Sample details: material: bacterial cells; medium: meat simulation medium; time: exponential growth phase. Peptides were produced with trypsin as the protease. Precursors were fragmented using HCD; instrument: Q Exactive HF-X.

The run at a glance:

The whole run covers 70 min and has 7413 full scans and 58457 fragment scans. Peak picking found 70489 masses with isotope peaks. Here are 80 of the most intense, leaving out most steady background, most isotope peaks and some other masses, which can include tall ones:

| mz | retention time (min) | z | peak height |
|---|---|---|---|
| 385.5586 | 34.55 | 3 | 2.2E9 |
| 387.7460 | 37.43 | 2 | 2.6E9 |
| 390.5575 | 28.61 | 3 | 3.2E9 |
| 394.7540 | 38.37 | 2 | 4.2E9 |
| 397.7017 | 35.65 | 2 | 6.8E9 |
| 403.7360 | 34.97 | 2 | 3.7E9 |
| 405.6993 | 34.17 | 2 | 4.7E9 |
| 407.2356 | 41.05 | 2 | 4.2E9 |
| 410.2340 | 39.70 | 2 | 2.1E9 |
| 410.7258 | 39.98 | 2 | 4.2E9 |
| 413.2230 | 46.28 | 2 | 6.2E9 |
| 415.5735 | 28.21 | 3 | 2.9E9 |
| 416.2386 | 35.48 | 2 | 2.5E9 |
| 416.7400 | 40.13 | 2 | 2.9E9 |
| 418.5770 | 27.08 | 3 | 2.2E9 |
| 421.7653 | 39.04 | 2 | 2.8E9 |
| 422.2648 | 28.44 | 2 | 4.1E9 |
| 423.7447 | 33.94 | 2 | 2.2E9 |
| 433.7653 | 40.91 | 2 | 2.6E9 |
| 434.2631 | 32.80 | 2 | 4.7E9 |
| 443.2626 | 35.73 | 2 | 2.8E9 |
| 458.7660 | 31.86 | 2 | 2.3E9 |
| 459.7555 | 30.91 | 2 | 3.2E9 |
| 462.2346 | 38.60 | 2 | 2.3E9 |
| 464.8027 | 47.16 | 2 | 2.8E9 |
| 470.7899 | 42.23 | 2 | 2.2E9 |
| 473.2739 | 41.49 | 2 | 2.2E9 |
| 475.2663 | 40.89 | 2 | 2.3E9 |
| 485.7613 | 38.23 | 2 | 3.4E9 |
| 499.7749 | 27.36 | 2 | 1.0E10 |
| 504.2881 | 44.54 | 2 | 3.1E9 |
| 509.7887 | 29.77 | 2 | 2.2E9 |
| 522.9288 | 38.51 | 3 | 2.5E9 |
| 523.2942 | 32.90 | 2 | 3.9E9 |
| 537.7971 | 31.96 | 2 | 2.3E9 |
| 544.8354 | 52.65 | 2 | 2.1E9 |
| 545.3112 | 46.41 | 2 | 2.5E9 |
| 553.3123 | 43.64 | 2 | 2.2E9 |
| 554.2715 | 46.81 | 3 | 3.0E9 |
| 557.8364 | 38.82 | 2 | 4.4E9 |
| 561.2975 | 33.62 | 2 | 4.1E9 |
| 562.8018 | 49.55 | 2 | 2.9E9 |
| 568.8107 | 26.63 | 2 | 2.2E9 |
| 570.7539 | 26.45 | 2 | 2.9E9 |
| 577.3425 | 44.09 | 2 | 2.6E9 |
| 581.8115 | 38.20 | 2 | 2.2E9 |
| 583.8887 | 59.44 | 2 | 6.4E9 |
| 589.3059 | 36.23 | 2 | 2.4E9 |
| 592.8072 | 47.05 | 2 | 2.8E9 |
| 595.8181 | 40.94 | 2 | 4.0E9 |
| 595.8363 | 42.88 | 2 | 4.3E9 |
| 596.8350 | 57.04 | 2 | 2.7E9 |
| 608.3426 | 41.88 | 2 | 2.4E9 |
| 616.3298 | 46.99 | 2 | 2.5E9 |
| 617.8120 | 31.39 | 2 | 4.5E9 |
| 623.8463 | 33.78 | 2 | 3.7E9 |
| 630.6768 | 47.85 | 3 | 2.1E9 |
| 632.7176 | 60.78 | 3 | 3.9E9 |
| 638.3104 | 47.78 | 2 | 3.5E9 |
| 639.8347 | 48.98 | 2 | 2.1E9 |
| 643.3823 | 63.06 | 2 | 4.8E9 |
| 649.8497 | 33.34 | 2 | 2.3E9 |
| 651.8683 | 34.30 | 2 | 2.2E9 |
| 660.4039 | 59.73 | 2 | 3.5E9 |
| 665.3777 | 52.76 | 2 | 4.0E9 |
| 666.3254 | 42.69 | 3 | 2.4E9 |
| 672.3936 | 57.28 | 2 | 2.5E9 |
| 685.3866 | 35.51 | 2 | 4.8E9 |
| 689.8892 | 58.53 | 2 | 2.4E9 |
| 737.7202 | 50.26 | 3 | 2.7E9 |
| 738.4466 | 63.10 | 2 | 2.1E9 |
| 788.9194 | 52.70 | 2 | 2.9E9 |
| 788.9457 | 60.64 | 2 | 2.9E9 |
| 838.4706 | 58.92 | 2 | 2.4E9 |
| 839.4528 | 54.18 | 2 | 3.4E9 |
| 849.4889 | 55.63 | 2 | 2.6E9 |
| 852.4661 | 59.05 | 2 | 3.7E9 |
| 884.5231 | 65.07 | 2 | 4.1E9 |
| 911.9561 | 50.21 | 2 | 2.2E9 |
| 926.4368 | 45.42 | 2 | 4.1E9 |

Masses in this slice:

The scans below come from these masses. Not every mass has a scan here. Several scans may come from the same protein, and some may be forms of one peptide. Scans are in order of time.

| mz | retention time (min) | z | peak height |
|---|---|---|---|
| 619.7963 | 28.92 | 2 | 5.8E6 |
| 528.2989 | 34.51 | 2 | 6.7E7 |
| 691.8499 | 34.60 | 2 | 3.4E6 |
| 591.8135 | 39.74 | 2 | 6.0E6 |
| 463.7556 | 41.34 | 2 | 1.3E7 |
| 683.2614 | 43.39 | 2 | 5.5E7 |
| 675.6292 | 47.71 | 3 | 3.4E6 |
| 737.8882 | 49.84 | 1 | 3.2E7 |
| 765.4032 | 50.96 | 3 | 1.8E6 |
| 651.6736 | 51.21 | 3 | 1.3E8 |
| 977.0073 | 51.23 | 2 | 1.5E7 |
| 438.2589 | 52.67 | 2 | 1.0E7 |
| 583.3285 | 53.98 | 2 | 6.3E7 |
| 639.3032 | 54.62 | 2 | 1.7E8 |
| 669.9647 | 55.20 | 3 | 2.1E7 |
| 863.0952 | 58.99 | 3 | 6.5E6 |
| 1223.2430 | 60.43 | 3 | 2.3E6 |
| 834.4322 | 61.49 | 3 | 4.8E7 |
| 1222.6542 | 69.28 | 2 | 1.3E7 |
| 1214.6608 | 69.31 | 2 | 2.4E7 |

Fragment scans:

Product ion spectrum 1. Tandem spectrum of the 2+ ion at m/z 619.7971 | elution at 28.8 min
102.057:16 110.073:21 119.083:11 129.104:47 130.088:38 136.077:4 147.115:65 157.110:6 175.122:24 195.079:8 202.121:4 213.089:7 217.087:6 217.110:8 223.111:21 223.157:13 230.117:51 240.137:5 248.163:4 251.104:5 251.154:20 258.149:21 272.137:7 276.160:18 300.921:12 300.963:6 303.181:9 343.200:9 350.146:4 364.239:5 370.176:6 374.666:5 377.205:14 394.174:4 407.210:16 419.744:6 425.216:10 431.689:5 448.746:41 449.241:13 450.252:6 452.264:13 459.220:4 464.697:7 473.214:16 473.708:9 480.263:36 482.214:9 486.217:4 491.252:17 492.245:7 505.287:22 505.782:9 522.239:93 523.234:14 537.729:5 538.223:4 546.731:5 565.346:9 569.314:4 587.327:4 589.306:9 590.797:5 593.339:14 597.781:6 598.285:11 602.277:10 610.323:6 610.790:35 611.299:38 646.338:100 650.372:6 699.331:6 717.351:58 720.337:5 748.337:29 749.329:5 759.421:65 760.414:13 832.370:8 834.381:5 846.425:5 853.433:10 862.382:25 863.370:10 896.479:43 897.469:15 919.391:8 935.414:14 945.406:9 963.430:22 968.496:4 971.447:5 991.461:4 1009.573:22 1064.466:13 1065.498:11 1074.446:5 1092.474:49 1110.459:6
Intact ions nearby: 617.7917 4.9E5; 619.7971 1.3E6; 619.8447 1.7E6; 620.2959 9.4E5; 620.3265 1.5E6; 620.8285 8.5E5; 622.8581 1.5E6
Annotated peaks:
| m/z | ion |
|---|---|
| 102.057 | immonium E |
| 129.104 | y(1)-H2O |
| 130.088 | y(1)-NH3 |
| 136.077 | immonium Y |
| 147.115 | y(1) |
| 223.111 | a(2) |
| 251.104 | b(2) |
| 258.149 | y(2)-H2O |
| 276.160 | y(2) |
| 374.666 | b(6)++ |
| 377.205 | y(3) |
| 407.210 | b(3) |
| 431.689 | b(7)++ |
| 473.214 | b(8)-H2O++ |
| 473.708 | b(8)-NH3++ |
| 482.214 | b(8)++ |
| 491.252 | y(4) |
| 522.239 | b(4) |
| 537.729 | b(9)-H2O++ |
| 538.223 | b(9)-NH3++ |
| 546.731 | b(9)++ |
| 602.277 | y(5)-H2O |
| 610.790 | prec-H2O++ |
| 699.331 | y(6)-H2O |
| 717.351 | y(6) |
| 720.337 | a(6) |
| 748.337 | b(6) |
| 832.370 | y(7) |
| 834.381 | a(7) |
| 862.382 | b(7) |
| 945.406 | b(8)-H2O |
| 963.430 | b(8) |
| 971.447 | y(8)-NH3 |
| 1074.446 | b(9)-H2O |
| 1092.474 | b(9) |
Match: SYRDPENTEK
Confidence in the match: 0.99
Protein: Threonine--tRNA ligase (thrS, A0A2X0S0J4)

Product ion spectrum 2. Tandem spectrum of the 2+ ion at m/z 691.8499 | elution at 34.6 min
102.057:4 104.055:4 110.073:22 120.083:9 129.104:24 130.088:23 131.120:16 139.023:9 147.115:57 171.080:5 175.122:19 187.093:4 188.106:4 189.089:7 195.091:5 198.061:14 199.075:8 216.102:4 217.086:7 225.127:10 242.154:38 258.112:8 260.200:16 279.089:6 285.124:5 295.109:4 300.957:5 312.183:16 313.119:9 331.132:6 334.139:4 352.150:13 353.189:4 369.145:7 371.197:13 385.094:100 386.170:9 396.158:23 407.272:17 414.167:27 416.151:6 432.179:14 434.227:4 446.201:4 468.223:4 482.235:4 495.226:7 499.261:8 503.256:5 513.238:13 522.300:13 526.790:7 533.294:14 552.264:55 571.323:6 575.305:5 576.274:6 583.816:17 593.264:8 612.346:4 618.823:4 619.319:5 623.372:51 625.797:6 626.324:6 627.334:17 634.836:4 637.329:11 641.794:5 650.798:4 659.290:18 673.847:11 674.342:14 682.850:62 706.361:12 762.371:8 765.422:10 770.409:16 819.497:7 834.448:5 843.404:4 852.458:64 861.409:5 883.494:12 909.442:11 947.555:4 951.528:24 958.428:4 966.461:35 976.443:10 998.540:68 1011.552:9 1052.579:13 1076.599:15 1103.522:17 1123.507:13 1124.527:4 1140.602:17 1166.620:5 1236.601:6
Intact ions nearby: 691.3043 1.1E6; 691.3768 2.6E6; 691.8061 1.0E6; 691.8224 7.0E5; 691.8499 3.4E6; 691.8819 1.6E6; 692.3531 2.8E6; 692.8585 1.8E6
Annotated peaks:
| m/z | ion |
|---|---|
| 102.057 | a(1) |
| 120.083 | immonium F |
| 129.104 | y(1)-H2O |
| 130.088 | y(1)-NH3 |
| 147.115 | y(1) |
| 189.089 | a(2) |
| 199.075 | b(2)-H2O |
| 217.086 | b(2) |
| 260.200 | y(2) |
| 313.119 | b(3)-H2O |
| 331.132 | b(3) |
| 407.272 | y(3) |
| 414.167 | b(4)-H2O |
| 432.179 | b(4) |
| 513.238 | b(5)-H2O |
| 522.300 | y(4) |
| 526.790 | y(9)++ |
| 575.305 | y(10)-NH3++ |
| 583.816 | y(10)++ |
| 618.823 | y(11)-NH3++ |
| 619.319 | y(5)-H2O |
| 627.334 | y(11)++ |
| 637.329 | y(5) |
| 682.850 | prec-H2O++ |
| 765.422 | y(6) |
| 834.448 | y(7)-H2O |
| 843.404 | b(8)-H2O |
| 852.458 | y(7) |
| 861.409 | b(8) |
| 951.528 | y(8) |
| 958.428 | b(9)-H2O |
| 976.443 | b(9) |
| 1052.579 | y(9) |
| 1123.507 | b(10) |
| 1166.620 | y(10) |
| 1236.601 | b(11) |
Match: ESNTVSKDDFIK
Confidence in the match: 0.90
Protein: Threonine--tRNA ligase (thrS, A0A2X0S0J4)
Apparently also in the isolation window: IQEQLM[+15.9949]PTIHR, 2+, precursor 691.38. Ions: y(1) 175.122, b(2) 242.154, y(2) 312.183, b(3) 371.197, b(4) 499.261, b(5) 612.346, y(5) 623.372, y(6) 770.409, y(7) 883.494, y(8) 1011.552, y(9) 1140.602

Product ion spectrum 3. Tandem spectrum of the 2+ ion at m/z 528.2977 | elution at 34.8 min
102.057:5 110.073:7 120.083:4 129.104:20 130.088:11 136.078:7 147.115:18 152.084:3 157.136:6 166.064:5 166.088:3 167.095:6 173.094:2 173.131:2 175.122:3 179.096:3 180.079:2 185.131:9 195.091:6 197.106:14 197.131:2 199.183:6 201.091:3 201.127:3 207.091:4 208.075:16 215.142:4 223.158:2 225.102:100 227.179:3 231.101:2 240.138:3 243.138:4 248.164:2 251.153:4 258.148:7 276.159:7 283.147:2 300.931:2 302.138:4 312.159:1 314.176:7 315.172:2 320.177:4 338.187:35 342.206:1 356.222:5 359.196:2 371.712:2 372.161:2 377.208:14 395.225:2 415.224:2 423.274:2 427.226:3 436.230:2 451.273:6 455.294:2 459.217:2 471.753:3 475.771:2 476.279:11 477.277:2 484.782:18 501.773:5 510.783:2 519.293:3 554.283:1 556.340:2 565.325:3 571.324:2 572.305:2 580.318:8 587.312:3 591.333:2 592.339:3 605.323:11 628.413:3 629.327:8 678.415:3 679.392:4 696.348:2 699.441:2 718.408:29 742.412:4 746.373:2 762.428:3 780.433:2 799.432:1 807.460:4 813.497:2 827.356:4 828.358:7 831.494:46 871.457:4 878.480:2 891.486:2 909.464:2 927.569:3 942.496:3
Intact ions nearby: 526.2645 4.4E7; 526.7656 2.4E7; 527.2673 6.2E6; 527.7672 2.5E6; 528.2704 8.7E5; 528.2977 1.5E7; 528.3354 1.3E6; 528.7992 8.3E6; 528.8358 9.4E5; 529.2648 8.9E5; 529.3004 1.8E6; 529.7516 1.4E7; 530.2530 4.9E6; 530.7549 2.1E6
Annotated peaks:
| m/z | ion |
|---|---|
| 102.057 | immonium E |
| 110.073 | immonium H |
| 157.136 | a(2) |
| 175.122 | y(1) |
| 185.131 | b(2) |
| 314.176 | b(3) |
| 371.712 | y(6)++ |
| 427.226 | y(7)-H2O++ |
| 436.230 | y(7)++ |
| 459.217 | y(3) |
| 471.753 | y(8)++ |
| 519.293 | prec-H2O++ |
| 565.325 | y(5)-CH4SO |
| 572.305 | y(4) |
| 629.327 | y(5) |
| 678.415 | y(6)-CH4SO |
| 742.412 | y(6) |
| 807.460 | y(7)-CH4SO |
| 871.457 | y(7) |
| 942.496 | y(8) |
Match: IAELGLM[+15.9949]HR
Confidence in the match: 0.90
Protein: Threonine--tRNA ligase (thrS, A0A2X0S0J4)

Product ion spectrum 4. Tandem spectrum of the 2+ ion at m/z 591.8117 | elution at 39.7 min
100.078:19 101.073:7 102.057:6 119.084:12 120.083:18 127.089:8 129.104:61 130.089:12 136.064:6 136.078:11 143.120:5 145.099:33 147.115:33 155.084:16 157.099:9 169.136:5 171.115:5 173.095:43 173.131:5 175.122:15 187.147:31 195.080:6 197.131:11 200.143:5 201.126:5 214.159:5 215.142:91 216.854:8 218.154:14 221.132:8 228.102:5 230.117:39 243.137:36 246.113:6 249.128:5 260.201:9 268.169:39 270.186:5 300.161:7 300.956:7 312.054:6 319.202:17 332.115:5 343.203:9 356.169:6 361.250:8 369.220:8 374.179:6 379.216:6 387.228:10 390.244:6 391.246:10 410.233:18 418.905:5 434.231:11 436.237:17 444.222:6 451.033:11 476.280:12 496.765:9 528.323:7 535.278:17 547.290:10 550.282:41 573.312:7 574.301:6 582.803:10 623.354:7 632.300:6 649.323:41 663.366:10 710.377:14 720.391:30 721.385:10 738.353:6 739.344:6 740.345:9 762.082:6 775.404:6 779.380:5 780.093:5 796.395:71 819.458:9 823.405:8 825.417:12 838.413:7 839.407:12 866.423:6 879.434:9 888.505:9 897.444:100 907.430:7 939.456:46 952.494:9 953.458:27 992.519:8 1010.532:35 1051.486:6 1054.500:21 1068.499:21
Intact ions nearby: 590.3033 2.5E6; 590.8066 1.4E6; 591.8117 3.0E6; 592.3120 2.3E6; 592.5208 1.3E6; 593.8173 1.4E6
Annotated peaks:
| m/z | ion |
|---|---|
| 120.083 | immonium F |
| 129.104 | y(1)-H2O |
| 130.089 | y(1)-NH3 |
| 145.099 | a(2) |
| 147.115 | y(1) |
| 155.084 | b(2)-H2O |
| 173.095 | b(2) |
| 200.143 | y(2)-H2O |
| 201.126 | y(2)-NH3 |
| 218.154 | y(2) |
| 268.169 | b(3)-H2O |
| 319.202 | y(3) |
| 369.220 | b(4)-H2O |
| 387.228 | b(4) |
| 434.231 | y(4) |
| 496.765 | y(9)-H2O++ |
| 535.278 | y(5) |
| 547.290 | y(10)-H2O++ |
| 582.803 | prec-H2O++ |
| 632.300 | y(6)-NH3 |
| 649.323 | y(6) |
| 796.395 | y(7) |
| 879.434 | y(8)-H2O |
| 897.444 | y(8) |
| 992.519 | y(9)-H2O |
| 1010.532 | y(9) |
Match: ATLTFNTDTAK
Confidence in the match: 0.99
Protein: WxL domain-containing protein (CNY62_07770, A0A1D2KBM1)

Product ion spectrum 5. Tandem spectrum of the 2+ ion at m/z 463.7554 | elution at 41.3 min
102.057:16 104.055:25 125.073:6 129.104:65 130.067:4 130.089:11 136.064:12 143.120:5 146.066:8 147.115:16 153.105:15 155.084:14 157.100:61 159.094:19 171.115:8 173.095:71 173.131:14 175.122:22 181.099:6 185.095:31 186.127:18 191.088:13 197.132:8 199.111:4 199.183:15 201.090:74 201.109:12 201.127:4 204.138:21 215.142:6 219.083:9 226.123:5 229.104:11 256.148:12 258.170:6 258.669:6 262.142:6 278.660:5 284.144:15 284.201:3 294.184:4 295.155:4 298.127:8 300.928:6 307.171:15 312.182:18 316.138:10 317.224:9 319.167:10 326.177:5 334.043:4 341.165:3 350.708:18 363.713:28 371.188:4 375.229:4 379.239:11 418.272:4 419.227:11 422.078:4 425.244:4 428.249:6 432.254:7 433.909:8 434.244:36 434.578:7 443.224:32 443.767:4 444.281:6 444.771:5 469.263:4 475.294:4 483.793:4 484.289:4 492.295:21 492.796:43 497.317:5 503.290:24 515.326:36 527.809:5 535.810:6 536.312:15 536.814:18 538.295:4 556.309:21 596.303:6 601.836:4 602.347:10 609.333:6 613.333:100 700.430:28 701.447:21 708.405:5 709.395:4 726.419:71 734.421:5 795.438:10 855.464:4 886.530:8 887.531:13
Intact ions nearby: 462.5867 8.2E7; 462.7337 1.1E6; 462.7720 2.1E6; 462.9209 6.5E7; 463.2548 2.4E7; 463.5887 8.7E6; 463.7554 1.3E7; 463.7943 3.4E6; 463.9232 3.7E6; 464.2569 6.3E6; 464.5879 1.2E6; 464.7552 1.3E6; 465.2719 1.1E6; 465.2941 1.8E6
Against scan 3, this peptide measures about 129.08 Da lighter. The peaks in common include that scan's y(1). Shifted by that mass, divided by the ion's charge: that scan's y(4) to 443.224 (y(3) here), y(6) to 613.333 (y(5) here), y(6)++ to 307.171 (y(5)++ here).
Annotated peaks:
| m/z | ion |
|---|---|
| 102.057 | immonium E |
| 104.055 | immonium M |
| 173.095 | a(2) |
| 175.122 | y(1) |
| 201.090 | b(2) |
| 278.660 | y(4)++ |
| 284.201 | internal-LGL |
| 295.155 | y(2)-NH3 |
| 307.171 | y(5)++ |
| 312.182 | y(2) |
| 363.713 | y(6)++ |
| 419.227 | y(7)-H2O++ |
| 443.224 | y(3) |
| 484.289 | b(5) |
| 556.309 | y(4) |
| 596.303 | y(5)-NH3 |
| 613.333 | y(5) |
| 709.395 | y(6)-NH3 |
| 726.419 | y(6) |
| 855.464 | y(7) |
Match: AELGLMHR
Confidence in the match: 0.99
Protein: Threonine--tRNA ligase (thrS, A0A2X0S0J4)

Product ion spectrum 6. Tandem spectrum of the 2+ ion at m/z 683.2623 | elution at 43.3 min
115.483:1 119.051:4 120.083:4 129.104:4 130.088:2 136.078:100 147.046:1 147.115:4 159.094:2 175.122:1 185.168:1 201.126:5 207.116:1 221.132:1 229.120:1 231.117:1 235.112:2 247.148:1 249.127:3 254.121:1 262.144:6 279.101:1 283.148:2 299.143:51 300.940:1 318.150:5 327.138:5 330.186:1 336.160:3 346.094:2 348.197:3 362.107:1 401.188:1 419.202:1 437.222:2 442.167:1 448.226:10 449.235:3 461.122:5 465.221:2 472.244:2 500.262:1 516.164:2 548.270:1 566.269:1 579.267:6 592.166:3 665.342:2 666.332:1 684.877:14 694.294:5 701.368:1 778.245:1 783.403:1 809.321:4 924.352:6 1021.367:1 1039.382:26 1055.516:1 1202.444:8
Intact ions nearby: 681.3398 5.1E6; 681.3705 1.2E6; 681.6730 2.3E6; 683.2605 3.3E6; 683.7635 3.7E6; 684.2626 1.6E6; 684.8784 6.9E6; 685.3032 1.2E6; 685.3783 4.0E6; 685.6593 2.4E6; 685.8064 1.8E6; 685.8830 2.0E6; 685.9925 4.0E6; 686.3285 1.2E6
Annotated peaks:
| m/z | ion |
|---|---|
| 129.104 | y(1)-H2O |
| 130.088 | y(1)-NH3 |
| 136.078 | immonium Y |
| 147.115 | y(1) |
| 159.094 | immonium W |
| 262.144 | y(2) |
| 279.101 | internal-YD |
| 299.143 | a(2) |
| 327.138 | b(2) |
| 346.094 | internal-DDD |
| 362.107 | internal-DDM |
| 442.167 | b(3) |
| 448.226 | y(3) |
| 461.122 | internal-DDDD |
| 579.267 | y(4) |
| 694.294 | y(5) |
| 809.321 | y(6) |
| 924.352 | y(7) |
| 1021.367 | y(8)-H2O |
| 1039.382 | y(8) |
| 1202.444 | y(9) |
Match: YYDDDDMWDK
Confidence in the match: 0.99
Protein: Threonine--tRNA ligase (thrS, A0A2X0S0J4)

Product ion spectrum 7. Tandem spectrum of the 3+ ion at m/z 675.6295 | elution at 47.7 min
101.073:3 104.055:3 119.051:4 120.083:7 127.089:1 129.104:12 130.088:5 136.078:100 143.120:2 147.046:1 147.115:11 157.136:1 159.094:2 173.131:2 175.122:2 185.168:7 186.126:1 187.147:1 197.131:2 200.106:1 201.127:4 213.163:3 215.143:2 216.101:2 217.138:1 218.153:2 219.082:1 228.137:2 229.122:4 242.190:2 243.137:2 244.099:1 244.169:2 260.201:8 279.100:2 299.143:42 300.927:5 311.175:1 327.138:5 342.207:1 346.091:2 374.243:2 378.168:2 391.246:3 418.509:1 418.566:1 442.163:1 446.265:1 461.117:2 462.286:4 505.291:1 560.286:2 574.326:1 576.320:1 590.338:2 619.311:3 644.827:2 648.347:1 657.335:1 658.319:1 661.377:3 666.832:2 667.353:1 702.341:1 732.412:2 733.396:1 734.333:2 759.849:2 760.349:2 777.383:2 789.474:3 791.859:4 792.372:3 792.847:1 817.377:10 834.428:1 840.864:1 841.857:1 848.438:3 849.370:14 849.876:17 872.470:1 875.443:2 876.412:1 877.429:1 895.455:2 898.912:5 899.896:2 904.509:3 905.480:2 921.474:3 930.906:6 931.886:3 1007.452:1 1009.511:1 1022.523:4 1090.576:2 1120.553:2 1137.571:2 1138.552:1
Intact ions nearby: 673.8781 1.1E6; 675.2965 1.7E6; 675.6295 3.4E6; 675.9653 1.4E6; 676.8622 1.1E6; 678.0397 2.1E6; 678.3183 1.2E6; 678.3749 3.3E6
Annotated peaks:
| m/z | ion |
|---|---|
| 101.073 | immonium Q |
| 104.055 | immonium M |
| 129.104 | y(1)-H2O |
| 130.088 | y(1)-NH3 |
| 136.078 | immonium Y |
| 147.115 | y(1) |
| 159.094 | immonium W |
| 200.106 | internal-AQ |
| 242.190 | y(2)-H2O |
| 260.201 | y(2) |
| 279.100 | internal-YD |
| 299.143 | a(2) |
| 327.138 | b(2) |
| 346.091 | internal-DDD |
| 391.246 | y(3) |
| 442.163 | b(3) |
| 462.286 | y(4) |
| 590.338 | y(5) |
| 619.311 | y(10)++ |
| 661.377 | y(6) |
| 702.341 | y(12)-CH4SO++ |
| 734.333 | y(12)++ |
| 789.474 | y(7) |
| 791.859 | y(13)++ |
| 817.377 | y(14)-CH4SO++ |
| 840.864 | y(14)-NH3++ |
| 849.370 | y(14)++ |
| 849.876 | y(14)++ iso1 |
| 904.509 | y(8) |
| 930.906 | y(15)++ |
| 1090.576 | y(9) |
Match: YYDDDDM[+15.9949]WDKAQAMLK picked at isotope +1
Confidence in the match: 0.95
Protein: Threonine--tRNA ligase (thrS, A0A2X0S0J4)

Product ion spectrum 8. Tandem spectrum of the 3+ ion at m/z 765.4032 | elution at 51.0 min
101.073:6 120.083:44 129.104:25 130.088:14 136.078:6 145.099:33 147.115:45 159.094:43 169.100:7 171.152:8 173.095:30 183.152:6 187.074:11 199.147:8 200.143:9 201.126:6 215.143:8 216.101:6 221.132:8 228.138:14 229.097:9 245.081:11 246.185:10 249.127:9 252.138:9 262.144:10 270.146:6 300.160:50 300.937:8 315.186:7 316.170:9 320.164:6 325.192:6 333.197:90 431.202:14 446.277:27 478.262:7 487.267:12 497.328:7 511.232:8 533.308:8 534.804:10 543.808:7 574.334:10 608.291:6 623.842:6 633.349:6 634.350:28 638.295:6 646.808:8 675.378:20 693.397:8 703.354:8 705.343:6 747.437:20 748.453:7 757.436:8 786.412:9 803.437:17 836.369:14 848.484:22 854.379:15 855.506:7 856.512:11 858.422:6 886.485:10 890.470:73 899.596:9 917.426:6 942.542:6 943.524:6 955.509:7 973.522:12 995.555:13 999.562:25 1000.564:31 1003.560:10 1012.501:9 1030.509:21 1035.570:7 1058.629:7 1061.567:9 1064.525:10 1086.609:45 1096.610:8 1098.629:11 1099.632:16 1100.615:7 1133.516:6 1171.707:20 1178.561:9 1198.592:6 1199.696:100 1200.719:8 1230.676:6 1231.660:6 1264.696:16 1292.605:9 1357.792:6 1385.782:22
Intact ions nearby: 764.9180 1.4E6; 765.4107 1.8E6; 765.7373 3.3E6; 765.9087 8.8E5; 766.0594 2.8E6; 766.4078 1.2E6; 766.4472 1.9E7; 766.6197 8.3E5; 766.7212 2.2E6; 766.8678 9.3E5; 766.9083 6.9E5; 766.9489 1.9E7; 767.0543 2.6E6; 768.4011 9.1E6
Annotated peaks:
| m/z | ion |
|---|---|
| 120.083 | immonium F |
| 129.104 | y(1)-H2O |
| 130.088 | y(1)-NH3 |
| 145.099 | a(2) |
| 147.115 | y(1) |
| 173.095 | b(2) |
| 246.185 | y(2) |
| 300.160 | internal-AEV |
| 320.164 | b(3) |
| 623.842 | y(12)-H2O++ |
| 634.350 | y(6) |
| 747.437 | y(7) |
| 848.484 | y(8) |
| 917.426 | b(9) |
| 995.555 | y(9) |
| 1012.501 | b(10)-H2O |
| 1030.509 | b(10) |
| 1061.567 | y(20)++ |
| 1096.610 | y(10) |
| 1264.696 | y(12) |
Match: TAFTNSGHTLPATFTLTSAEVK
Confidence in the match: 0.99
Protein: WxL domain-containing protein (CNY62_07770, A0A1D2KBM1)
Apparently also in the isolation window: EDVPHFEPLNNLSQTQLADK, 3+, precursor 765.73. Ions: b(2) 245.081, y(2) 262.144, y(6) 675.378, y(7) 803.437, b(7) 854.379, y(8) 890.470, y(9) 1003.560, b(9) 1064.525, b(10) 1178.561, b(11) 1292.605

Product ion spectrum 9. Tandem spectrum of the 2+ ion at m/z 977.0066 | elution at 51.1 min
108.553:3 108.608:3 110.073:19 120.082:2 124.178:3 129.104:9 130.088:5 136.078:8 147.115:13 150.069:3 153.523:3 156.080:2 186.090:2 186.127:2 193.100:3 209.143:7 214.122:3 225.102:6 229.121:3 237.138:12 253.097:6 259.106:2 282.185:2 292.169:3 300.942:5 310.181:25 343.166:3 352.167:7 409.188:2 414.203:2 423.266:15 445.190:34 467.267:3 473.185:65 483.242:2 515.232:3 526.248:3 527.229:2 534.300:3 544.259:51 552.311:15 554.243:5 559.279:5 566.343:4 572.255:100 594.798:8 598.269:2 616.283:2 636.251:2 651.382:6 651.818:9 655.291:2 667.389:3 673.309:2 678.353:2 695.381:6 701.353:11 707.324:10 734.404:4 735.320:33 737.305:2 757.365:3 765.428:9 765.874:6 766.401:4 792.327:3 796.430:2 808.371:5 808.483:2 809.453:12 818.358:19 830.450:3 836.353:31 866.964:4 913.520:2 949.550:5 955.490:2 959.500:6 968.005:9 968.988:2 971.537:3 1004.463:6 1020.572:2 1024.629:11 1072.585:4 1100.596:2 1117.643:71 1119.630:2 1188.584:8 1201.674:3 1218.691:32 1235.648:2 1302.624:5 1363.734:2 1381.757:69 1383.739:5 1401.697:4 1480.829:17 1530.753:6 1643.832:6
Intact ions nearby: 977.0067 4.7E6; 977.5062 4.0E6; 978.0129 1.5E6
Annotated peaks:
| m/z | ion |
|---|---|
| 110.073 | immonium H |
| 129.104 | y(1)-H2O |
| 130.088 | y(1)-NH3 |
| 136.078 | immonium Y |
| 147.115 | y(1) |
| 186.090 | internal-AN |
| 186.127 | internal-NV-CO |
| 193.100 | a(2) |
| 209.143 | internal-HV-CO |
| 214.122 | internal-NV |
| 225.102 | internal-DH-CO |
| 229.121 | internal-VE |
| 237.138 | internal-HV |
| 253.097 | internal-DH |
| 282.185 | internal-PAL |
| 292.169 | y(2)-H2O |
| 310.181 | y(2) |
| 343.166 | internal-NVE |
| 352.167 | internal-DHV |
| 414.203 | internal-ANVE |
| 423.266 | y(3) |
| 445.190 | a(4) |
| 467.267 | internal-PALAN |
| 473.185 | b(4) |
| 515.232 | internal-YDHV |
| 534.300 | y(4)-H2O |
| 544.259 | a(5) |
| 552.311 | y(4) |
| 554.243 | b(5)-H2O |
| 559.279 | b(10)++ |
| 572.255 | b(5) |
| 594.798 | b(11)++ |
| 651.382 | y(5) |
| 651.818 | b(12)++ |
| 701.353 | b(13)++ |
| 707.324 | a(6) |
| 735.320 | b(6) |
| 757.365 | b(14)-NH3++ |
| 765.428 | y(6) |
| 765.874 | b(14)++ |
| 809.453 | y(14)++ |
| 818.358 | b(7)-H2O |
| 866.964 | y(15)++ |
| 949.550 | y(8) |
| 968.005 | prec-H2O++ |
| 1004.463 | b(9) |
| 1117.643 | y(10) |
| 1188.584 | b(11) |
| 1201.674 | y(11)-NH3 |
| 1218.691 | y(11) |
| 1302.624 | b(12) |
| 1363.734 | y(12)-H2O |
| 1381.757 | y(12) |
| 1401.697 | b(13) |
| 1480.829 | y(13) |
| 1530.753 | b(14) |
| 1643.832 | b(15) |
Match: GYDHVYTPALANVELYK
Confidence in the match: 0.99
Protein: Threonine--tRNA ligase (thrS, A0A2X0S0J4)

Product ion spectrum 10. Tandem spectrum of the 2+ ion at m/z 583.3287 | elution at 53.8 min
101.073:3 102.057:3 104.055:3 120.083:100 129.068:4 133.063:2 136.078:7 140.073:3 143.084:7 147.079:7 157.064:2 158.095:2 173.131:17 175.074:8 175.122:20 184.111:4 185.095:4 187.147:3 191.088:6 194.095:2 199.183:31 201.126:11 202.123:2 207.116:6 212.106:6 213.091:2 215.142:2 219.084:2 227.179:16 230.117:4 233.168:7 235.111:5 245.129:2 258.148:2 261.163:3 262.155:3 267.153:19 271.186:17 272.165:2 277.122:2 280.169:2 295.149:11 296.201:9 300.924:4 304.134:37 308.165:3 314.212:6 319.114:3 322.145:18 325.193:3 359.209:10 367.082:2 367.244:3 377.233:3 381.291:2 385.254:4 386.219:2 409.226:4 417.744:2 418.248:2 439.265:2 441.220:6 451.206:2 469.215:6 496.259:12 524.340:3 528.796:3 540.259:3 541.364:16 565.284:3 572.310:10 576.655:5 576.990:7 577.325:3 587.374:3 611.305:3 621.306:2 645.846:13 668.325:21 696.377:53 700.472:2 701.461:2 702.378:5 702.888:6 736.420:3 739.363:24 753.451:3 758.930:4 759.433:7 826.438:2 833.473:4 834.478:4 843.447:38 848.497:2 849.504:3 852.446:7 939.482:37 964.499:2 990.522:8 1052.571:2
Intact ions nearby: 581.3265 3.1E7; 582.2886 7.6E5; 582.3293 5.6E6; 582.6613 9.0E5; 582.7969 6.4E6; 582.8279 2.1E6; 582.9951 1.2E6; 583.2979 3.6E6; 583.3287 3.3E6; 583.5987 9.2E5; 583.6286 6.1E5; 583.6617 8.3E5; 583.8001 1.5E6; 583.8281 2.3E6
Annotated peaks:
| m/z | ion |
|---|---|
| 136.078 | immonium Y |
| 158.095 | y(1)-NH3 |
| 175.122 | y(1) |
| 199.183 | a(2) |
| 227.179 | b(2) |
| 272.165 | internal-SLA |
| 296.201 | b(3)-H2O |
| 314.212 | b(3) |
| 540.259 | y(3) |
| 611.305 | y(4) |
| 668.325 | y(5) |
| 739.363 | y(6) |
| 852.446 | y(7) |
| 939.482 | y(8) |
| 1052.571 | y(9) |
Match: LLSLAGAYW[+15.9949]R
Confidence in the match: 0.75
Protein: Threonine--tRNA ligase (thrS, A0A2X0S0J4), if the peptide is right

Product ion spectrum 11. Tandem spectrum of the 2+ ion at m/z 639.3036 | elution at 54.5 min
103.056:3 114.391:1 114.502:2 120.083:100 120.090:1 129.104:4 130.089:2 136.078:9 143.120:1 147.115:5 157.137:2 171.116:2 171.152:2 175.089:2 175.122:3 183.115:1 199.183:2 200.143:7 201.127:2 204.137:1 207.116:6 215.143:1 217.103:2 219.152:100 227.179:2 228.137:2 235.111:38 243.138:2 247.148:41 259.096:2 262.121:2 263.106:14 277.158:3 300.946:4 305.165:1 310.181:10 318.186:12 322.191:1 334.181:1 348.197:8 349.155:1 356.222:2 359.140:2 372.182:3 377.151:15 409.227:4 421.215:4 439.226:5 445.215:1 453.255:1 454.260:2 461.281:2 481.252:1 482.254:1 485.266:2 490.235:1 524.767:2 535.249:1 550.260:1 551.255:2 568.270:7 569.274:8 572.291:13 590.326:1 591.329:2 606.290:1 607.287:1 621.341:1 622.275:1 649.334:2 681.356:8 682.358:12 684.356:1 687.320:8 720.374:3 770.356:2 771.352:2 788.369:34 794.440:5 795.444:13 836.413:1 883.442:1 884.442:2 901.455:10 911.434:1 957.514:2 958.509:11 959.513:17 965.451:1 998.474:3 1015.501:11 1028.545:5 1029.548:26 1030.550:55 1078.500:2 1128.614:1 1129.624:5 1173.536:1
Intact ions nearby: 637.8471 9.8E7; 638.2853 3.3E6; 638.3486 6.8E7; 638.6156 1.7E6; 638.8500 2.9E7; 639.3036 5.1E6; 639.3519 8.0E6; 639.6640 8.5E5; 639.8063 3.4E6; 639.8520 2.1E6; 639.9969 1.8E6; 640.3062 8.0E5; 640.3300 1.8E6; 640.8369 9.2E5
Annotated peaks:
| m/z | ion |
|---|---|
| 120.083 | immonium F |
| 136.078 | immonium Y |
| 175.122 | y(1) |
| 235.111 | a(2) |
| 263.106 | b(2) |
| 305.165 | y(2)-NH3 |
| 322.191 | y(2) |
| 349.155 | a(3) |
| 359.140 | b(3)-H2O |
| 377.151 | b(3) |
| 409.227 | y(3) |
| 490.235 | b(4) |
| 572.291 | y(4) |
| 687.320 | y(5) |
| 770.356 | y(6)-H2O |
| 771.352 | y(6)-H2O iso1 |
| 788.369 | y(6) |
| 883.442 | y(7)-H2O |
| 901.455 | y(7) |
| 998.474 | y(8)-NH3 |
| 1015.501 | y(8) |
Match: DFNITDYSFR
Confidence in the match: 0.99
Protein: Threonine--tRNA ligase (thrS, A0A2X0S0J4)
Apparently also in the isolation window: FVAYLIEEYK, 2+, precursor 637.85. Ions: y(1) 147.115, b(2) 247.148, y(2) 310.181, b(3) 318.186, y(3) 439.226, b(4) 481.252, y(4) 568.270, y(5) 681.356, y(6) 794.440, y(8) 1028.545

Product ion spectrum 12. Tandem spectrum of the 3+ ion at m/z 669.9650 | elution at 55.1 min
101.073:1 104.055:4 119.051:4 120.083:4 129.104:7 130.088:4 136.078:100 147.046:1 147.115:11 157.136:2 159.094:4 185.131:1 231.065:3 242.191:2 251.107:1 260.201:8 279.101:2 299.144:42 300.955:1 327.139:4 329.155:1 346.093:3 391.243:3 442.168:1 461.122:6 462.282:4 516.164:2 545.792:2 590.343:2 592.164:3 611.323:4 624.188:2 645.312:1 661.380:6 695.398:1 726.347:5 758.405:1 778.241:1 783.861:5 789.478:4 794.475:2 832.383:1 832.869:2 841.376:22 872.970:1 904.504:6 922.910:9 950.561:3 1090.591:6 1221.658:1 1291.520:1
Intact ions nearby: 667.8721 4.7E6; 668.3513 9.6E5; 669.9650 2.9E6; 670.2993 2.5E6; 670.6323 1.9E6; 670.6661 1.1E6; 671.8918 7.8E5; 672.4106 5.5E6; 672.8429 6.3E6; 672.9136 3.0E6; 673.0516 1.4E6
Relative to scan 6, the neutral mass is about 642.36 Da heavier. The peaks in common include scan 6's b(2), b(3) and y(1). Shifted by that mass: that scan's y(2) to 904.504 (y(8) here), y(3) to 1090.591 (y(9) here).
Annotated peaks:
| m/z | ion |
|---|---|
| 101.073 | immonium Q |
| 104.055 | immonium M |
| 129.104 | y(1)-H2O |
| 130.088 | y(1)-NH3 |
| 136.078 | immonium Y |
| 147.115 | y(1) |
| 159.094 | immonium W |
| 231.065 | internal-DD |
| 242.191 | y(2)-H2O |
| 251.107 | internal-YD-CO |
| 260.201 | y(2) |
| 279.101 | internal-YD |
| 299.144 | a(2) |
| 327.139 | b(2) |
| 346.093 | internal-DDD |
| 391.243 | y(3) |
| 442.168 | b(3) |
| 461.122 | internal-DDDD |
| 462.282 | y(4) |
| 545.792 | y(9)++ |
| 590.343 | y(5) |
| 611.323 | y(10)++ |
| 661.380 | y(6) |
| 726.347 | y(12)++ |
| 783.861 | y(13)++ |
| 789.478 | y(7) |
| 832.869 | y(14)-NH3++ |
| 841.376 | y(14)++ |
| 904.504 | y(8) |
| 922.910 | y(15)++ |
| 1090.591 | y(9) |
Match: YYDDDDMWDKAQAMLK
Confidence in the match: 0.99
Protein: Threonine--tRNA ligase (thrS, A0A2X0S0J4)

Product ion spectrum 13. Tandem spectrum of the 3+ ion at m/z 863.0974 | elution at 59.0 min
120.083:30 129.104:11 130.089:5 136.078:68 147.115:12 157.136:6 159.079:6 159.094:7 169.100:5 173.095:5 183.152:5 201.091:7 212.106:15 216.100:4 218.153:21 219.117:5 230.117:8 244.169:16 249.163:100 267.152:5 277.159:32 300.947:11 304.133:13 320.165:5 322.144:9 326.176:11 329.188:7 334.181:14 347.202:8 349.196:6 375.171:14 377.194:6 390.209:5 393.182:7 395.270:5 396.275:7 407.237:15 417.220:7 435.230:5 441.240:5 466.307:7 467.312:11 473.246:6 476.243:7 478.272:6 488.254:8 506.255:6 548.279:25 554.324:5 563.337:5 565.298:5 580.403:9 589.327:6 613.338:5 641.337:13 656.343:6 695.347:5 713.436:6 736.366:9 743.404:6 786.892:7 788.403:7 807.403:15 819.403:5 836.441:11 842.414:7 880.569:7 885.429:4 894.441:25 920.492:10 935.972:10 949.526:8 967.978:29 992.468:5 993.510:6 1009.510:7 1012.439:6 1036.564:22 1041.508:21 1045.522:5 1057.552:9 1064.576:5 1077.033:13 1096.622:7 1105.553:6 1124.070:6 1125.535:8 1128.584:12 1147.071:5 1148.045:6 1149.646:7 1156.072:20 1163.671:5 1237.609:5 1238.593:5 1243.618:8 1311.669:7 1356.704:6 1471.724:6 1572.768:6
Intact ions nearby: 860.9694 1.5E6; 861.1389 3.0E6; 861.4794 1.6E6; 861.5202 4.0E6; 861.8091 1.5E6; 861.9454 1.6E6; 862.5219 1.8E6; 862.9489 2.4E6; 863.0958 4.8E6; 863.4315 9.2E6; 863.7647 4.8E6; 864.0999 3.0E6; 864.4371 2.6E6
Annotated peaks:
| m/z | ion |
|---|---|
| 120.083 | immonium F |
| 129.104 | y(1)-H2O |
| 130.089 | y(1)-NH3 |
| 136.078 | immonium Y |
| 147.115 | y(1) |
| 159.079 | internal-GT |
| 173.095 | internal-TA |
| 201.091 | internal-EA |
| 212.106 | internal-QT-H2O |
| 216.100 | internal-SQ |
| 218.153 | y(2) |
| 219.117 | internal-AF |
| 230.117 | internal-QT |
| 249.163 | a(2) |
| 277.159 | b(2) |
| 304.133 | internal-YGT-H2O |
| 320.165 | internal-TAF |
| 322.144 | internal-YGT |
| 329.188 | y(3)-H2O |
| 334.181 | b(3) |
| 347.202 | y(3) |
| 393.182 | internal-YGTA |
| 407.237 | a(4) |
| 417.220 | b(4)-H2O |
| 435.230 | b(4) |
| 476.243 | y(4) |
| 488.254 | b(5)-H2O |
| 589.327 | y(5) |
| 736.366 | y(6) |
| 743.404 | y(7)-CH4SO |
| 786.892 | y(14)++ |
| 807.403 | y(7) |
| 842.414 | y(15)-NH3++ |
| 885.429 | y(16)-H2O++ |
| 894.441 | y(16)++ |
| 920.492 | y(8) |
| 935.972 | y(17)-CH4SO++ |
| 967.978 | y(17)++ |
| 1009.510 | y(18)-CH4SO++ |
| 1041.508 | y(18)++ |
| 1057.552 | y(9) |
| 1077.033 | y(19)++ |
| 1124.070 | y(21)-CH4SO++ |
| 1128.584 | y(10) |
| 1147.071 | y(21)-H2O++ |
| 1156.072 | y(21)++ |
| 1237.609 | y(22)++ |
| 1243.618 | y(11) |
| 1356.704 | y(12) |
| 1471.724 | y(13) |
| 1572.768 | y(14) |
Match: IYGTAFFSQTDLDAHLAM[+15.9949]LEEAK
Confidence in the match: 0.99
Protein: Threonine--tRNA ligase (thrS, A0A2X0S0J4)

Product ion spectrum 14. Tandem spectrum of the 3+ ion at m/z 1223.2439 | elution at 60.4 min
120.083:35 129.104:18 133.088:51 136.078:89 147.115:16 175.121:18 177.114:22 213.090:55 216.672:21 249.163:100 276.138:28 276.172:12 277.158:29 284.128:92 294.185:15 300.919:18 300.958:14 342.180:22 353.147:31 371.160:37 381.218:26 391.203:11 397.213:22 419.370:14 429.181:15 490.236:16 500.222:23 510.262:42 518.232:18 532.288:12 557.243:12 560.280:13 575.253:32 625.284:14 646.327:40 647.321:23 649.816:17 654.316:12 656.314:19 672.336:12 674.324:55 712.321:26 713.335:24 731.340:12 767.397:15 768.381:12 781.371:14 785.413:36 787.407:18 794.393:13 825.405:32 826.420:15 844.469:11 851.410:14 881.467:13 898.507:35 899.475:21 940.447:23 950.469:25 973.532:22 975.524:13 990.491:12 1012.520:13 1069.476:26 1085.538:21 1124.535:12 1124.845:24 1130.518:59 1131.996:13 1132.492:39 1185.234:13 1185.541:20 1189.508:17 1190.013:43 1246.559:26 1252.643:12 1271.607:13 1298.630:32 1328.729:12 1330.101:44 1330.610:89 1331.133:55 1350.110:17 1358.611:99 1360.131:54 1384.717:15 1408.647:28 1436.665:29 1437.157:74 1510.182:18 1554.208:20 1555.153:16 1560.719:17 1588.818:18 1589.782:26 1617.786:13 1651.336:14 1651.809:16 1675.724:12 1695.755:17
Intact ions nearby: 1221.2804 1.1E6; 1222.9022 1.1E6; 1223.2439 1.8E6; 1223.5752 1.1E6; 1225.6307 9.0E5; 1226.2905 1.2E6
Annotated peaks:
| m/z | ion |
|---|---|
| 120.083 | immonium F |
| 129.104 | y(1)-H2O |
| 136.078 | immonium Y |
| 147.115 | y(1) |
| 249.163 | a(2) |
| 276.172 | y(2)-H2O |
| 277.158 | b(2) |
| 284.128 | internal-PDA |
| 294.185 | y(2) |
| 371.160 | internal-PDAS |
| 381.218 | y(3) |
| 391.203 | internal-SFGV |
| 397.213 | internal-PAID |
| 510.262 | y(4) |
| 518.232 | internal-PDASF |
| 560.280 | b(5) |
| 575.253 | internal-PDASFG |
| 625.284 | y(5) |
| 647.321 | b(6) |
| 649.816 | y(11)++ |
| 712.321 | y(6) |
| 794.393 | b(7) |
| 825.405 | y(7) |
| 851.410 | b(8) |
| 940.447 | y(8) |
| 950.469 | b(9) |
| 1069.476 | y(9) |
| 1130.518 | y(31)+++ |
| 1131.996 | y(19)++ |
| 1132.492 | y(19)++ iso1 |
| 1189.508 | y(20)++ |
| 1190.013 | y(20)++ iso1 |
| 1298.630 | y(11) |
| 1330.101 | y(23)++ |
| 1330.610 | y(23)++ iso1 |
| 1350.110 | y(24)-NH3++ |
| 1358.611 | y(24)++ |
| 1436.665 | y(26)++ |
| 1437.157 | y(26)++ iso1 |
| 1510.182 | y(27)++ |
| 1560.719 | y(13) |
| 1675.724 | y(14) |
Match: LYPDASFGVGPAIDGGFYYDFDTKEDISDESFK picked at isotope +2
Confidence in the match: 0.99
Protein: Threonine--tRNA ligase (thrS, A0A2X0S0J4)

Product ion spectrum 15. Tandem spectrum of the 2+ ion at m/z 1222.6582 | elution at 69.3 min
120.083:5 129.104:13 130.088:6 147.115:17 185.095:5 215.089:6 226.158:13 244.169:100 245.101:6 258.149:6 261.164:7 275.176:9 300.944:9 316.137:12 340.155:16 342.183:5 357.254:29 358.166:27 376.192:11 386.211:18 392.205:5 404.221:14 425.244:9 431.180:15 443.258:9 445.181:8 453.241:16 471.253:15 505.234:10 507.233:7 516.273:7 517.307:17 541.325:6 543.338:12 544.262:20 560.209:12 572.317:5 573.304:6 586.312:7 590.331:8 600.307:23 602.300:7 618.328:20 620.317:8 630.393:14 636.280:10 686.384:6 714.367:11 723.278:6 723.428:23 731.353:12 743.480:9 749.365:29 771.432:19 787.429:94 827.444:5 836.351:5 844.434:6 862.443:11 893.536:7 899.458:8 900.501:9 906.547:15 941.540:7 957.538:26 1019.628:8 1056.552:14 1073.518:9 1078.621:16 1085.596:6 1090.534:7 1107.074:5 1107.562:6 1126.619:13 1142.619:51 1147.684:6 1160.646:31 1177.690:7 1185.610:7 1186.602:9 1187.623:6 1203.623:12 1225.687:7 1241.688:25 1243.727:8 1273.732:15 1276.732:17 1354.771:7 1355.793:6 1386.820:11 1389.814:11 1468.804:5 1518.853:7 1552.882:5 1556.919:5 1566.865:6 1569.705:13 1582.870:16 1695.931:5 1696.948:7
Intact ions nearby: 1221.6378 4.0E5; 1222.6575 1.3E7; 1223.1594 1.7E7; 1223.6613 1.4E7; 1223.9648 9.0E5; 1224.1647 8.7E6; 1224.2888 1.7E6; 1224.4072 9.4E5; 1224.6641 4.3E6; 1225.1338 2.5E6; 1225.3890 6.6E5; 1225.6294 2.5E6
Annotated peaks:
| m/z | ion |
|---|---|
| 120.083 | immonium F |
| 129.104 | y(1)-H2O |
| 130.088 | y(1)-NH3 |
| 147.115 | y(1) |
| 226.158 | y(2)-H2O |
| 244.169 | y(2) |
| 261.164 | internal-LF |
| 340.155 | b(3)-H2O |
| 342.183 | internal-INN |
| 357.254 | y(3) |
| 358.166 | b(3) |
| 376.192 | internal-DLF |
| 392.205 | internal-LFM |
| 431.180 | internal-PM[+15.9949]W |
| 443.258 | a(4) |
| 453.241 | b(4)-H2O |
| 471.253 | b(4) |
| 507.233 | internal-DLFM |
| 543.338 | y(4) |
| 590.331 | a(5) |
| 600.307 | b(5)-H2O |
| 618.328 | b(5) |
| 723.428 | y(6)-CH4SO |
| 731.353 | b(6)-H2O |
| 749.365 | b(6) |
| 787.429 | y(6) |
| 844.434 | b(7)-H2O |
| 862.443 | b(7) |
| 893.536 | y(8)-CH4SO |
| 957.538 | y(8) |
| 1073.518 | b(9)-NH3 |
| 1078.621 | y(10)-CH4SO |
| 1085.596 | y(9) |
| 1090.534 | b(9) |
| 1142.619 | y(10) |
| 1177.690 | y(11)-CH4SO |
| 1185.610 | b(10)-H2O |
| 1186.602 | b(10)-NH3 |
| 1203.623 | b(10) |
| 1241.688 | y(11) |
| 1354.771 | y(12) |
| 1582.870 | y(14) |
Match: ELDLFMINNLVGQGLPM[+15.9949]WLPK
Confidence in the match: 0.99
Protein: Threonine--tRNA ligase (thrS, A0A2X0S0J4)

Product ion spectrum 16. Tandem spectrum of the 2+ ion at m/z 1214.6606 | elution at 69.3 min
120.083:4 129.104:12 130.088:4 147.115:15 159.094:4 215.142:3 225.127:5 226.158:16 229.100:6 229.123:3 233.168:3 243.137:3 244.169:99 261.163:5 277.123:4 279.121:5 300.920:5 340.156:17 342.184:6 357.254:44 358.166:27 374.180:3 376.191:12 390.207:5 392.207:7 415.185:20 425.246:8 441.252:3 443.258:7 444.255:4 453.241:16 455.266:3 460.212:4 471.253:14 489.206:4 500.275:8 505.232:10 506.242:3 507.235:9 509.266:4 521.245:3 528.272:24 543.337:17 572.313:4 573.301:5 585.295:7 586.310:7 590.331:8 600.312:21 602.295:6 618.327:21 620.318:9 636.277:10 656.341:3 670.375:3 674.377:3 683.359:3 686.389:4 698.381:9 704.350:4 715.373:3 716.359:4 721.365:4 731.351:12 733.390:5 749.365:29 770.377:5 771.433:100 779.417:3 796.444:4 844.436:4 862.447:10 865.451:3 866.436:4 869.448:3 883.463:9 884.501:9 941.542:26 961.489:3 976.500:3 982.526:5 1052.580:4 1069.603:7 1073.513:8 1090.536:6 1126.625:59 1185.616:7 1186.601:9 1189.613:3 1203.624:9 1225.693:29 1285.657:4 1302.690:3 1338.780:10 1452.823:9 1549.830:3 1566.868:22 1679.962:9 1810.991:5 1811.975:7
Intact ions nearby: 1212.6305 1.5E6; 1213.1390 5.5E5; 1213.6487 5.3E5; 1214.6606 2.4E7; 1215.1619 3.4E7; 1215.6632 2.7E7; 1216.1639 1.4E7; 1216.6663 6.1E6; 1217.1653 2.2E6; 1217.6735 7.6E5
Compared with scan 15, the neutral mass is about 16.00 Da lighter. Recurring here: scan 15's b(6), b(7), b(9), b(10), y(1), y(2), y(3) and y(4). Shifted by that mass: scan 15's y(6) to 771.433, y(8) to 941.542, y(9) to 1069.603, y(10) to 1126.625, y(11) to 1225.693.
Annotated peaks:
| m/z | ion |
|---|---|
| 120.083 | immonium F |
| 129.104 | y(1)-H2O |
| 130.088 | y(1)-NH3 |
| 147.115 | y(1) |
| 159.094 | immonium W |
| 215.142 | a(2) |
| 225.127 | b(2)-H2O |
| 226.158 | y(2)-H2O |
| 229.123 | internal-LD |
| 233.168 | internal-LF-CO |
| 243.137 | b(2) |
| 244.169 | y(2) |
| 261.163 | internal-LF |
| 279.121 | internal-FM |
| 340.156 | b(3)-H2O |
| 342.184 | internal-INN |
| 357.254 | y(3) |
| 358.166 | b(3) |
| 376.191 | internal-DLF |
| 392.207 | internal-LFM |
| 415.185 | internal-PMW |
| 441.252 | internal-NNLV |
| 443.258 | a(4) |
| 453.241 | b(4)-H2O |
| 455.266 | internal-INNL |
| 471.253 | b(4) |
| 507.235 | internal-DLFM |
| 528.272 | internal-LPMW |
| 543.337 | y(4) |
| 590.331 | a(5) |
| 600.312 | b(5)-H2O |
| 618.327 | b(5) |
| 674.377 | y(5) |
| 721.365 | a(6) |
| 731.351 | b(6)-H2O |
| 749.365 | b(6) |
| 771.433 | y(6) |
| 844.436 | b(7)-H2O |
| 862.447 | b(7) |
| 941.542 | y(8) |
| 976.500 | b(8) |
| 1052.580 | y(9)-NH3 |
| 1069.603 | y(9) |
| 1073.513 | b(9)-NH3 |
| 1090.536 | b(9) |
| 1126.625 | y(10) |
| 1185.616 | b(10)-H2O |
| 1186.601 | b(10)-NH3 |
| 1203.624 | b(10) |
| 1225.693 | y(11) |
| 1285.657 | b(11)-NH3 |
| 1302.690 | b(11) |
| 1338.780 | y(12) |
| 1452.823 | y(13) |
| 1549.830 | y(14)-NH3 |
| 1566.868 | y(14) |
| 1679.962 | y(15) |
| 1810.991 | y(16) |
Match: ELDLFMINNLVGQGLPMWLPK
Confidence in the match: 0.99
Protein: Threonine--tRNA ligase (thrS, A0A2X0S0J4)

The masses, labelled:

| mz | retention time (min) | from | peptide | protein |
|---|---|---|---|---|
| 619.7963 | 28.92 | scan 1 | SYRDPENTEK | thrS |
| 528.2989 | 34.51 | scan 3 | IAELGLM[+15.9949]HR | thrS |
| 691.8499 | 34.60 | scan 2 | ESNTVSKDDFIK | thrS |
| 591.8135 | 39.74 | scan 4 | ATLTFNTDTAK | WxL domain-containing protein (A0A1D2KBM1) |
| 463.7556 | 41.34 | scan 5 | AELGLMHR | thrS |
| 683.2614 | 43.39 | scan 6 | YYDDDDMWDK | thrS |
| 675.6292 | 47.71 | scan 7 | YYDDDDM[+15.9949]WDKAQAMLK picked at isotope +1 | thrS |
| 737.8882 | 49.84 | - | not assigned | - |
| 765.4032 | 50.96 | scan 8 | TAFTNSGHTLPATFTLTSAEVK | WxL domain-containing protein (A0A1D2KBM1) |
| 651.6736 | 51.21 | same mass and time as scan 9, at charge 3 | GYDHVYTPALANVELYK | thrS |
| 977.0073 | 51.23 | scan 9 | GYDHVYTPALANVELYK | thrS |
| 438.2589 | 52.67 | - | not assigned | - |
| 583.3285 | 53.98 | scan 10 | LLSLAGAYW[+15.9949]R (uncertain) | thrS, if the peptide is right |
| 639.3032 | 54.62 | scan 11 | DFNITDYSFR | thrS |
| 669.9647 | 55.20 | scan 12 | YYDDDDMWDKAQAMLK | thrS |
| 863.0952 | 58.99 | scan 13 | IYGTAFFSQTDLDAHLAM[+15.9949]LEEAK | thrS |
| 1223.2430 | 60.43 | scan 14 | LYPDASFGVGPAIDGGFYYDFDTKEDISDESFK picked at isotope +2 | thrS |
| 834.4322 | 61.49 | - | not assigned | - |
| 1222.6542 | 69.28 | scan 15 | ELDLFMINNLVGQGLPM[+15.9949]WLPK | thrS |
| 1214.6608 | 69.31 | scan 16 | ELDLFMINNLVGQGLPMWLPK | thrS |

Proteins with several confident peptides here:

- Scans 1, 2, 3, 5, 6, 7, 9, 11, 12, 13, 14, 15 and 16: 11 peptides of Threonine--tRNA ligase (thrS, A0A2X0S0J4). These scans cover residues 85-117, 214-236, 246-266, 286-302, 354-362, 409-418, 420-445 and 619-630 of its 640 residues. Scan 10 may belong here too.
- Scans 4 and 8: 2 peptides of WxL domain-containing protein (CNY62_07770, A0A1D2KBM1). These scans cover residues 127-148 and 195-205 of its 226 residues.